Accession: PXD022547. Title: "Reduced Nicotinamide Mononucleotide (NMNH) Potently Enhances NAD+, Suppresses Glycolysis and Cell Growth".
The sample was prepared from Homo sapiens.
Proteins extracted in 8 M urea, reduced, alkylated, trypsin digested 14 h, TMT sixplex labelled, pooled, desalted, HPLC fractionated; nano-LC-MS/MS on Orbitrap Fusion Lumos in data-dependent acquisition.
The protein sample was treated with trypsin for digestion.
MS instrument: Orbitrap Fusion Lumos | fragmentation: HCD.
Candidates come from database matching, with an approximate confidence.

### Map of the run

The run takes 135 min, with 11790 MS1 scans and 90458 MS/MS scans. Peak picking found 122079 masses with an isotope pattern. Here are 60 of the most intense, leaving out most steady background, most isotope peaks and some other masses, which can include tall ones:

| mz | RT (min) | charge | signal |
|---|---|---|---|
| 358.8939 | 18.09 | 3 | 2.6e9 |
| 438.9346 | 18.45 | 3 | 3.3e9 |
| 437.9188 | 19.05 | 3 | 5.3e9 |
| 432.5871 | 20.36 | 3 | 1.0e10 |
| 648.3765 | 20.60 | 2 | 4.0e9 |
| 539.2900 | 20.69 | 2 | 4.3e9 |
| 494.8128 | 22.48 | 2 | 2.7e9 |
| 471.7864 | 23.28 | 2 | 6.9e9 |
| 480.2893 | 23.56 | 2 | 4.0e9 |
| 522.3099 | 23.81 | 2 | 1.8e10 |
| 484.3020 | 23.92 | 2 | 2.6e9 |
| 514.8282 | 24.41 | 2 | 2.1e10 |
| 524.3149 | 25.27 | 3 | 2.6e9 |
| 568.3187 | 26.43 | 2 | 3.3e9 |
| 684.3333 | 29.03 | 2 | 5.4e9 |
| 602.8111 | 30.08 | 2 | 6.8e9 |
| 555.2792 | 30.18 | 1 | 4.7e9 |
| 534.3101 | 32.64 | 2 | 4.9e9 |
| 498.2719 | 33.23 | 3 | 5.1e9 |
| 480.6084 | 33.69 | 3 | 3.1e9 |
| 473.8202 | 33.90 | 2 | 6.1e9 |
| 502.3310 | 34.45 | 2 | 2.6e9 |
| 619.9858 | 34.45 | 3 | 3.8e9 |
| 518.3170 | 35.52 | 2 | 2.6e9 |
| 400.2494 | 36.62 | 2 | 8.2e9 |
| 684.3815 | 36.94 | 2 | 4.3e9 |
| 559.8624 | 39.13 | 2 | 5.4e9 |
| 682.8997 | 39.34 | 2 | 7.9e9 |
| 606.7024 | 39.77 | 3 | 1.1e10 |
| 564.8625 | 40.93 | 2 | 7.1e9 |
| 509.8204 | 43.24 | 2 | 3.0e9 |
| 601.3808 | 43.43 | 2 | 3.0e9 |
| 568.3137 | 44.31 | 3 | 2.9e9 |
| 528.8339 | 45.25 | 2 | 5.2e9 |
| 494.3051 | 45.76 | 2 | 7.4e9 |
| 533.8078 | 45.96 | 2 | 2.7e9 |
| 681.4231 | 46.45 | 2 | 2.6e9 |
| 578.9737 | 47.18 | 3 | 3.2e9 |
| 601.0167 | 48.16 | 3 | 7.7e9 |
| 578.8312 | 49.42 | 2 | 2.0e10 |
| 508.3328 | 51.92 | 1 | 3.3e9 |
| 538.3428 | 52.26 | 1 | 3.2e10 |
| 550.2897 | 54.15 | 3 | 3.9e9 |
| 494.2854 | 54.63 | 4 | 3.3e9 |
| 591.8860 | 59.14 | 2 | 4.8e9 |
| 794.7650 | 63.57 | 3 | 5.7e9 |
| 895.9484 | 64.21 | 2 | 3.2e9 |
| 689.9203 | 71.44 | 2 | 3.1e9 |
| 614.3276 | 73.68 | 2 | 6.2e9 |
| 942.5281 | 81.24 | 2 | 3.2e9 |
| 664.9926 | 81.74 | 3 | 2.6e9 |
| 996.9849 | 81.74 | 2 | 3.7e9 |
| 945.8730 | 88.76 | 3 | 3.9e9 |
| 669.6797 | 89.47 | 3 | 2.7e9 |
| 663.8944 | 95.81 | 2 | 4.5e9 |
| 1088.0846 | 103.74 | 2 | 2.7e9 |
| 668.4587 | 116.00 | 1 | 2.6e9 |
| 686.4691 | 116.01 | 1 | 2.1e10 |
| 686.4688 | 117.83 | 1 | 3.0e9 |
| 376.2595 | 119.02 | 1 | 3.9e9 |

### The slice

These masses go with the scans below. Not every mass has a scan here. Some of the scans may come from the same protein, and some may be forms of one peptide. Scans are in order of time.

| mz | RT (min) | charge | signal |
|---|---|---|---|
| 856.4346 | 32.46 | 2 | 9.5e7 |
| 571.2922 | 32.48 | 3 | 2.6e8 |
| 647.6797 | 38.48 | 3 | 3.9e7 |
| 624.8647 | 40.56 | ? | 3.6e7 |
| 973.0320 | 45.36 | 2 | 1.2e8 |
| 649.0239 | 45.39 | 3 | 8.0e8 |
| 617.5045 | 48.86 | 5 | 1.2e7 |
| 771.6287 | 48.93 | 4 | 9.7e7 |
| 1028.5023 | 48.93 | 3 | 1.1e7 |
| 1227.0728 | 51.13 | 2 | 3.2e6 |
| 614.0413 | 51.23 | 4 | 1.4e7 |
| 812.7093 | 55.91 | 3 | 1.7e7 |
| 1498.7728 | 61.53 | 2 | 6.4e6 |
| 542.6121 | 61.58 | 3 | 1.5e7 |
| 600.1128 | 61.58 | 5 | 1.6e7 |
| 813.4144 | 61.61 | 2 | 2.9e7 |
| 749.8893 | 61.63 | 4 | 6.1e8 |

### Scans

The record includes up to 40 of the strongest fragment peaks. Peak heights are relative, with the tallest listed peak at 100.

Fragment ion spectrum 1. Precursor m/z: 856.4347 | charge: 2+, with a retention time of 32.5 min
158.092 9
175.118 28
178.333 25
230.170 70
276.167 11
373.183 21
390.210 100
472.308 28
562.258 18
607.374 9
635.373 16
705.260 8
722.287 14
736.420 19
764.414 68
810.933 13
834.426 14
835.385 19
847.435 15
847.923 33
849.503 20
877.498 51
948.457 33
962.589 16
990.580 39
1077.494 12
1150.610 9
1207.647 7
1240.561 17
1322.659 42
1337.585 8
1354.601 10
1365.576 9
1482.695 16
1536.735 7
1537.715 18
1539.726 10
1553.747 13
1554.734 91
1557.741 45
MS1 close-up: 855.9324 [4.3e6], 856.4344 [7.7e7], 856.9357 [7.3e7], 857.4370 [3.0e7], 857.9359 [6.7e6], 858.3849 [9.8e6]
First choice: K[TMT6plex]NYELLC[Carbamidomethyl]GDNTR, moderate; [TMT6plex]-KNYELLC[Carbamidomethyl]GDNTR, very low
The peaks do not settle the modification site.
Fragment matches, taking the likeliest candidate:
390.210	y3
230.170	tag ion
764.414	b4
877.498	b5
1322.659	b9
990.580	b6
948.457	y8
847.923	precursor-NH3++
175.118	y1
472.308	b2
373.183	y3-NH3
849.503	a5
736.420	a4
562.258	y5
1240.561	y10
962.589	a6
635.373	b3
847.435	precursor-H2O++
722.287	y6
1077.494	y9
276.167	y2
1354.601	y11
607.374	a3
1150.610	b7
158.092	y1-NH3
1337.585	y11-NH3
705.260	y6-NH3

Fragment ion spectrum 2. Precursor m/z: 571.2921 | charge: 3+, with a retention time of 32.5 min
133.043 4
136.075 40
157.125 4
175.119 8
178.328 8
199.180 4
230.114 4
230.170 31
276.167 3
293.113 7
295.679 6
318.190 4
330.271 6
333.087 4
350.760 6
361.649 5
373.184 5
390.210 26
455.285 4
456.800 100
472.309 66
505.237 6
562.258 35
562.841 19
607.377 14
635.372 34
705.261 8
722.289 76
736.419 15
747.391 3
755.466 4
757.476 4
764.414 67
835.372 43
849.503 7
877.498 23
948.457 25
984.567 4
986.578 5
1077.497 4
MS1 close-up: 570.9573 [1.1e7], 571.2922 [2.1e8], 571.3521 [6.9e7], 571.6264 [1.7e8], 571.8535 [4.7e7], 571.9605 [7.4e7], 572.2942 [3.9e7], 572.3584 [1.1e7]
First choice: K[TMT6plex]NYELLC[Carbamidomethyl]GDNTR, high; [TMT6plex]-KNYELLC[Carbamidomethyl]GDNTR, very low
The peaks do not settle the modification site.
Fragment matches, taking the likeliest candidate:
722.289	y6
764.414	b4
472.309	b2
835.372	y7
136.075	imm Y
562.258	y5
635.372	b3
230.170	tag ion
390.210	y3
948.457	y8
877.498	b5
736.419	a4
607.377	a3
705.261	y6-NH3
175.119	y1
849.503	a5
293.113	internal-YE
330.271	a1
505.237	y4
373.184	y3-NH3
361.649	y6++
1077.497	y9
333.087	internal-C[Carbamidomethyl]GD
133.043	imm C(cam)
455.285	b2-NH3
318.190	b3++
747.391	b4-NH3
276.167	y2

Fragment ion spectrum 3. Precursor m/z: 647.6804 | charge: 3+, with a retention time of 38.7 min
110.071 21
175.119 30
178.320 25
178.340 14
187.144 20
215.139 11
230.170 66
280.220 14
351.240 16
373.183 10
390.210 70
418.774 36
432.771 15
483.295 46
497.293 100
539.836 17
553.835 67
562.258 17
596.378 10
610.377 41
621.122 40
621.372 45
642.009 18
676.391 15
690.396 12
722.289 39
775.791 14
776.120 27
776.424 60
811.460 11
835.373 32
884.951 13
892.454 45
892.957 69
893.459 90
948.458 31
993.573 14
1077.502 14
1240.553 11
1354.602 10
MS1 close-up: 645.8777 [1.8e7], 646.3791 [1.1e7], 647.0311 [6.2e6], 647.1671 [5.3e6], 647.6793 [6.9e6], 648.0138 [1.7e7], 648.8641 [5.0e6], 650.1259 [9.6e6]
Relative to scan 2, this peptide measures about 229.16 Da heavier. Shared peaks include that scan's y1, y3, y5, y6, y7, y8 and y9. Shifted by that mass, divided by the ion's charge: that scan's b3++ to 432.771, b4 to 993.573.
First choice: [TMT6plex]-K[TMT6plex]NYELLC[Carbamidomethyl]GDNTR, very high
Fragment matches:
497.293	b4++
390.210	y3
553.835	b5++
230.170	tag ion
610.377	b6++
722.289	y6
835.373	y7
948.458	y8
175.119	y1
642.009	precursor-NH3+++
562.258	y5
351.240	b2++
432.771	b3++
993.573	b4
1077.502	y9
690.396	b7++
1240.553	y10
373.183	y3-NH3
1354.602	y11

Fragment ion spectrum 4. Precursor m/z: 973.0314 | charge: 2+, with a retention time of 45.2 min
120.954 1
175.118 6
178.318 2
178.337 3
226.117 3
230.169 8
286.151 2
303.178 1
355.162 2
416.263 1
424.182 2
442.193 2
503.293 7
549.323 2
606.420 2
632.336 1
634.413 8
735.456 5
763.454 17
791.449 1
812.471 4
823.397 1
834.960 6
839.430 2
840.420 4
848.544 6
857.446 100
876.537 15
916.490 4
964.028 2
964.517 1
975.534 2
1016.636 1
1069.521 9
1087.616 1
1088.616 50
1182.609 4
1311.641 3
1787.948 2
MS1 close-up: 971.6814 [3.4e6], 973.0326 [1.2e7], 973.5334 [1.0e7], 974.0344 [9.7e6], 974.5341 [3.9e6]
First choice: LYK[TMT6plex]ELPDPQESIQR, very high
Fragment matches:
857.446	y7
1088.616	b7
763.454	b4
876.537	b5
1069.521	y9
230.169	tag ion
634.413	b3
503.293	y4
834.960	y12++
848.544	a5
175.118	y1
735.456	a4
1182.609	y10
916.490	y13++
840.420	y7-NH3
1311.641	y11
226.117	internal-PQ
355.162	internal-PQE
964.028	precursor-H2O++
606.420	a3
839.430	y7-H2O
442.193	internal-PQES
286.151	y2-NH3
964.517	precursor-NH3++
632.336	y5
303.178	y2
416.263	y3

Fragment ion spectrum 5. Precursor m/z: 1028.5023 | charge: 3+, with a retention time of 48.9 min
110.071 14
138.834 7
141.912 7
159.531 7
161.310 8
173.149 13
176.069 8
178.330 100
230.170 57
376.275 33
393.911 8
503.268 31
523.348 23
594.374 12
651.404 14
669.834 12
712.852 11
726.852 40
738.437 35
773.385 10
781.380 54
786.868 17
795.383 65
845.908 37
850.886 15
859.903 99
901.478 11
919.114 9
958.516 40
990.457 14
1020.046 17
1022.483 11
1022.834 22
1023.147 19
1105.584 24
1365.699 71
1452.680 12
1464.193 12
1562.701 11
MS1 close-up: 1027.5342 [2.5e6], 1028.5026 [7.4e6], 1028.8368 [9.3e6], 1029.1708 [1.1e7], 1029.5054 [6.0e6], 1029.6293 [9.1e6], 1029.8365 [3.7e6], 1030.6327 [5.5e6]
First choice: [TMT6plex]-GTDK[TMT6plex]C[Carbamidomethyl]AC[Carbamidomethyl]SNHEPYFGYSGAFK[TMT6plex], very high
Fragment matches:
859.903	b11++
1365.699	y10
795.383	b10++
230.170	tag ion
958.516	y7
726.852	b9++
738.437	y5
376.275	y1
503.268	b3
1105.584	y8
523.348	y2
1022.834	precursor-NH3+++
786.868	b10-NH3++
850.886	b11-H2O++
651.404	y4
110.071	imm H
669.834	b8++
594.374	y3
1452.680	b9
1022.483	precursor-H2O+++

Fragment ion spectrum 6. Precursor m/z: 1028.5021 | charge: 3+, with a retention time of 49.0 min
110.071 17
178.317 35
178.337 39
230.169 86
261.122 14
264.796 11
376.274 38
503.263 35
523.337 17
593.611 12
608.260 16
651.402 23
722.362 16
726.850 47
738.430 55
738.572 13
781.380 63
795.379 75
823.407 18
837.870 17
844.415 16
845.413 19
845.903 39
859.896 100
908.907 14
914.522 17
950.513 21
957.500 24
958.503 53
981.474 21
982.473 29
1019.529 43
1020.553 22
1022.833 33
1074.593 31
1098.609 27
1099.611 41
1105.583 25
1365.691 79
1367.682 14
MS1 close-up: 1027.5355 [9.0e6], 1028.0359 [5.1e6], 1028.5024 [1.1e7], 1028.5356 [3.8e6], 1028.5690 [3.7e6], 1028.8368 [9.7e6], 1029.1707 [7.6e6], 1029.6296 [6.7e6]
Same precursor as scan 5 and at about the same time. Shared peaks include scan 5's b11++, y1, y2, y4, y5, y7, y8 and y10.
First choice: [TMT6plex]-GTDK[TMT6plex]C[Carbamidomethyl]AC[Carbamidomethyl]SNHEPYFGYSGAFK[TMT6plex], very high
Fragment matches:
859.896	b11++
230.169	tag ion
1365.691	y10
795.379	b10++
738.430	y5
958.503	y7
726.850	b9++
376.274	y1
503.263	b3
1022.833	precursor-NH3+++
1105.583	y8
651.402	y4
1020.553	b5
523.337	y2
110.071	imm H
261.122	internal-PY

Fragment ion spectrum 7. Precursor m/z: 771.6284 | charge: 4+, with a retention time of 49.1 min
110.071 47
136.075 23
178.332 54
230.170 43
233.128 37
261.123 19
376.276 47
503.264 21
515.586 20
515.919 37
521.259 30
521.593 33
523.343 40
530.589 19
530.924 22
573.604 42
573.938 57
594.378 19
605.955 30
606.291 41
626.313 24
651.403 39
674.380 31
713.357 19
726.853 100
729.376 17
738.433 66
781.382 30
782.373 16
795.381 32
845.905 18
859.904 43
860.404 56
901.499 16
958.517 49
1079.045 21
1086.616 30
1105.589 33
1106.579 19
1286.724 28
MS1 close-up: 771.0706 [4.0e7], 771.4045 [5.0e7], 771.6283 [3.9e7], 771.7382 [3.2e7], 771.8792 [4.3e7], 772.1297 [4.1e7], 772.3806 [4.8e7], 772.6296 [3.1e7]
The same neutral mass as scan 6, at another charge and at about the same time. The peaks in common include that scan's b10++, b11++, y1, y2, y4, y5, y7 and y8.
First choice: [TMT6plex]-GTDK[TMT6plex]C[Carbamidomethyl]AC[Carbamidomethyl]SNHEPYFGYSGAFK[TMT6plex], very high
Fragment matches:
726.853	b9++
738.433	y5
573.938	b11+++ isotope
860.404	b11++ isotope
958.517	y7
110.071	imm H
376.276	y1
230.170	tag ion
859.904	b11++
573.604	b11+++
606.291	b12+++ isotope
523.343	y2
651.403	y4
233.128	internal-PY-CO
1105.589	y8
795.381	b10++
605.955	b12+++
626.313	b7++
136.075	imm Y
530.924	b10+++ isotope
503.264	b3
594.378	y3
261.123	internal-PY
530.589	b10+++
901.499	y6

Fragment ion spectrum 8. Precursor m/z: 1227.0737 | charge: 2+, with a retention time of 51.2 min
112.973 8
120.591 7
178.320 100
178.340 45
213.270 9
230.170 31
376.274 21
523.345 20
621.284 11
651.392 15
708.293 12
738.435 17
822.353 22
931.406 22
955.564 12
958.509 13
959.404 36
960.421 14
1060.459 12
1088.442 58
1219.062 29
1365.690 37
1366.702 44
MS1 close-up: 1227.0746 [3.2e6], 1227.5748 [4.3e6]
Compared with scan 6, the neutral mass is about 630.35 Da lighter. The peaks in common include scan 6's y1, y2, y4, y5, y7 and y10.
First choice: [TMT6plex]-C[Carbamidomethyl]AC[Carbamidomethyl]SNHEPYFGYSGAFK[TMT6plex], very high
Fragment matches:
1088.442	b7
1366.702	y10 isotope
1365.690	y10
959.404	b6
230.170	tag ion
822.353	b5
931.406	a6
376.274	y1
523.345	y2
738.435	y5
651.392	y4
958.509	y7
708.293	b4

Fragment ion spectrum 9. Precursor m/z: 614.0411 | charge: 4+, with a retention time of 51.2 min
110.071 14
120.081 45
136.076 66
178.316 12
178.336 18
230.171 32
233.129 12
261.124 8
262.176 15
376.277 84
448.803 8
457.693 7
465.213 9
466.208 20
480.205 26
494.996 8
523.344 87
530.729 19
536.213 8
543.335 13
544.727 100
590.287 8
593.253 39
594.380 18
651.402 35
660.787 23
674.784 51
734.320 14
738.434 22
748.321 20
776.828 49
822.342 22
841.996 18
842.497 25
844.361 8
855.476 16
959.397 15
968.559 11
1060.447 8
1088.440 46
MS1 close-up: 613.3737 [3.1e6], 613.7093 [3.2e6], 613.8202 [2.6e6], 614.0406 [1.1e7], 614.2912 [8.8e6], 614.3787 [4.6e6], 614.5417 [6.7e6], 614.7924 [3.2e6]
Same neutral mass as scan 8, in a different charge state and at about the same time. Recurring here: that scan's b5, b6, b7, y1, y2, y4 and y5.
First choice: [TMT6plex]-C[Carbamidomethyl]AC[Carbamidomethyl]SNHEPYFGYSGAFK[TMT6plex], very high
Fragment matches:
544.727	b7++
523.344	y2
376.277	y1
136.076	imm Y
674.784	b9++
776.828	b11++
1088.440	b7
120.081	imm F
593.253	b8++
651.402	y4
230.171	tag ion
480.205	b6++
738.434	y5
822.342	b5
748.321	b10++
594.380	y3
959.397	b6
262.176	y2++
110.071	imm H
233.129	internal-PY-CO
465.213	internal-PYFG
536.213	b7-NH3++
1060.447	a7
261.124	internal-PY

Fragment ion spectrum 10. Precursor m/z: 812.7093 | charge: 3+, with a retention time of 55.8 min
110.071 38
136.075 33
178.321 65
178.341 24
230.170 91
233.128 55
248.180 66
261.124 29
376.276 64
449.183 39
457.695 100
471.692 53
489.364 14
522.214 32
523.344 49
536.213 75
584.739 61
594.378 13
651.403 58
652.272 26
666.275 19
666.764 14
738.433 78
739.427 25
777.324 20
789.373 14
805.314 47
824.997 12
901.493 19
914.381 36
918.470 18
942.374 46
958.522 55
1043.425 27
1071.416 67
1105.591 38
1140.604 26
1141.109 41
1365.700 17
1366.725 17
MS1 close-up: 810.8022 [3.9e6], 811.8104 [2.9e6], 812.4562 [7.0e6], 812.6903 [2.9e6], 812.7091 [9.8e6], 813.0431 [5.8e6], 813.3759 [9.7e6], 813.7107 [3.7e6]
Compared with scan 8, the neutral mass is about 17.03 Da lighter. Shared peaks include that scan's y1, y2, y4, y5, y7 and y10. Shifted by that mass: that scan's b5 to 805.314, b6 to 942.374, b7 to 1071.416.
First choice: [TMT6plex]-C[Carbamidomethyl]AC[Carbamidomethyl]SN[Ammonia-loss]HEPYFGYSGAFK[TMT6plex], moderate
Fragment matches:
230.170	tag ion
738.433	y5
536.213	b7++
1071.416	b7
376.276	y1
584.739	b8++
651.403	y4
958.522	y7
233.128	internal-PY-CO
471.692	b6++
523.344	y2
805.314	b5
942.374	b6
110.071	imm H
1105.591	y8
914.381	a6
136.075	imm Y
261.124	internal-PY
1043.425	a7
777.324	a5
666.275	b9++
901.493	y6
1365.700	y10
594.378	y3

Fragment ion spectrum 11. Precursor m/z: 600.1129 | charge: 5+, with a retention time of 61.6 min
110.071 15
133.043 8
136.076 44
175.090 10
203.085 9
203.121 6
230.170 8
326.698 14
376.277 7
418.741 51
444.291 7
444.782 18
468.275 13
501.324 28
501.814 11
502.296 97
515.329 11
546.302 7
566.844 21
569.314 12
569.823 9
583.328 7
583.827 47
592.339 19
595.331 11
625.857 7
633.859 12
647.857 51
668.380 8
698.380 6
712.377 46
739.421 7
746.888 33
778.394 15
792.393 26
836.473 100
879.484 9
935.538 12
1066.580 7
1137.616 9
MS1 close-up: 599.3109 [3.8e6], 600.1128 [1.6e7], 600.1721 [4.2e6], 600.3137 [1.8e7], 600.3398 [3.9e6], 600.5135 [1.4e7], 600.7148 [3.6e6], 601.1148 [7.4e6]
First choice: [TMT6plex]-K[TMT6plex]SVDDYQEC[Carbamidomethyl]YLAMVPSHAVVAR, very high
Fragment matches:
836.473	y8
502.296	b5++
418.741	y8++
647.857	b7++
583.827	b6++
712.377	b8++
136.076	imm Y
792.393	b9++
444.782	b4++
778.394	y14-H2O++
110.071	imm H
326.698	y6++
468.275	y9++
935.538	y9
569.314	y11++
515.329	y5
175.090	internal-AM-CO
1137.616	y11
203.085	internal-AM
230.170	tag ion
133.043	imm C(cam)
1066.580	y10
444.291	y4
739.421	y7
625.857	y12++
698.380	y13-H2O++

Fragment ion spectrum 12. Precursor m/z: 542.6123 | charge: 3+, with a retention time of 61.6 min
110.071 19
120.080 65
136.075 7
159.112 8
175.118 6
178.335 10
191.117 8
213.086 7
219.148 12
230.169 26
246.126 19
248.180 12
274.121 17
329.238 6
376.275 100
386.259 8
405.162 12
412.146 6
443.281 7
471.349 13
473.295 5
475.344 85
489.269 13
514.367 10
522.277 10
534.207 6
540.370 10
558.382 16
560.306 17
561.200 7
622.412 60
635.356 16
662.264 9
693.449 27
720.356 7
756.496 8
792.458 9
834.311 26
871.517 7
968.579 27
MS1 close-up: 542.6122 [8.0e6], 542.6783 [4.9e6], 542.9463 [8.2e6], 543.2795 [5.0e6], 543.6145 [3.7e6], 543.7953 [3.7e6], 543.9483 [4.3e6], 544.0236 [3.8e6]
First choice: C[Carbamidomethyl]LMEGAGDVAFVK[TMT6plex], very high
Fragment matches:
376.275	y1
475.344	y2
120.080	imm F
622.412	y3
693.449	y4
230.169	tag ion
834.311	b8
246.126	a2
274.121	b2
489.269	y12+++
405.162	b3
662.264	b6
534.207	b4

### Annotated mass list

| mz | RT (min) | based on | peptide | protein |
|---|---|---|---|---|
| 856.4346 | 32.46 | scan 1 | K[TMT6plex]NYELLC[Carbamidomethyl]GDNTR (site uncertain) | TF of Bos taurus, a contaminant |
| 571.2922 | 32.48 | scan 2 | K[TMT6plex]NYELLC[Carbamidomethyl]GDNTR (site uncertain) | TF of Bos taurus, a contaminant |
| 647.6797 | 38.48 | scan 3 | [TMT6plex]-K[TMT6plex]NYELLC[Carbamidomethyl]GDNTR | TF of Bos taurus, a contaminant |
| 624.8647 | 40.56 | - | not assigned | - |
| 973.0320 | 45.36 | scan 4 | LYK[TMT6plex]ELPDPQESIQR | TF of Bos taurus, a contaminant |
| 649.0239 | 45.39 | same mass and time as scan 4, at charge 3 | LYK[TMT6plex]ELPDPQESIQR | TF of Bos taurus, a contaminant |
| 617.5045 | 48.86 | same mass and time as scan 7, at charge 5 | [TMT6plex]-GTDK[TMT6plex]C[Carbamidomethyl]AC[Carbamidomethyl]SNHEPYFGYSGAFK[TMT6plex] | TF of Bos taurus, a contaminant |
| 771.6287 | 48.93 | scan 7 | [TMT6plex]-GTDK[TMT6plex]C[Carbamidomethyl]AC[Carbamidomethyl]SNHEPYFGYSGAFK[TMT6plex] | TF of Bos taurus, a contaminant |
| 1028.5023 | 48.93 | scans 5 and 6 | [TMT6plex]-GTDK[TMT6plex]C[Carbamidomethyl]AC[Carbamidomethyl]SNHEPYFGYSGAFK[TMT6plex] | TF of Bos taurus, a contaminant |
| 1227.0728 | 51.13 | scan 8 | [TMT6plex]-C[Carbamidomethyl]AC[Carbamidomethyl]SNHEPYFGYSGAFK[TMT6plex] | TF of Bos taurus, a contaminant |
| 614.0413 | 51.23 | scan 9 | [TMT6plex]-C[Carbamidomethyl]AC[Carbamidomethyl]SNHEPYFGYSGAFK[TMT6plex] | TF of Bos taurus, a contaminant |
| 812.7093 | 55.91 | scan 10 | [TMT6plex]-C[Carbamidomethyl]AC[Carbamidomethyl]SN[Ammonia-loss]HEPYFGYSGAFK[TMT6plex] (uncertain) | TF of Bos taurus, a contaminant, if the peptide is right |
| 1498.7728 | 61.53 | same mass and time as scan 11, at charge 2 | [TMT6plex]-K[TMT6plex]SVDDYQEC[Carbamidomethyl]YLAMVPSHAVVAR | TF of Bos taurus, a contaminant |
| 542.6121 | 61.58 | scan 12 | C[Carbamidomethyl]LMEGAGDVAFVK[TMT6plex] | TF of Bos taurus, a contaminant |
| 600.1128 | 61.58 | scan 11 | [TMT6plex]-K[TMT6plex]SVDDYQEC[Carbamidomethyl]YLAMVPSHAVVAR | TF of Bos taurus, a contaminant |
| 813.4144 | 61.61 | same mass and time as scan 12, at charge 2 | C[Carbamidomethyl]LMEGAGDVAFVK[TMT6plex] | TF of Bos taurus, a contaminant |
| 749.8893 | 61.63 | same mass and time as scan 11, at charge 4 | [TMT6plex]-K[TMT6plex]SVDDYQEC[Carbamidomethyl]YLAMVPSHAVVAR | TF of Bos taurus, a contaminant |

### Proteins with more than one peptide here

- Scans 1, 2, 3, 4, 5, 6, 7, 8, 9, 11 and 12: 6 peptides of Serotransferrin (TF, Q29443, Bos taurus), a common contaminant. These scans cover residues 153-166, 196-229 and 244-277 of its 704 residues. Scan 10 may belong here too.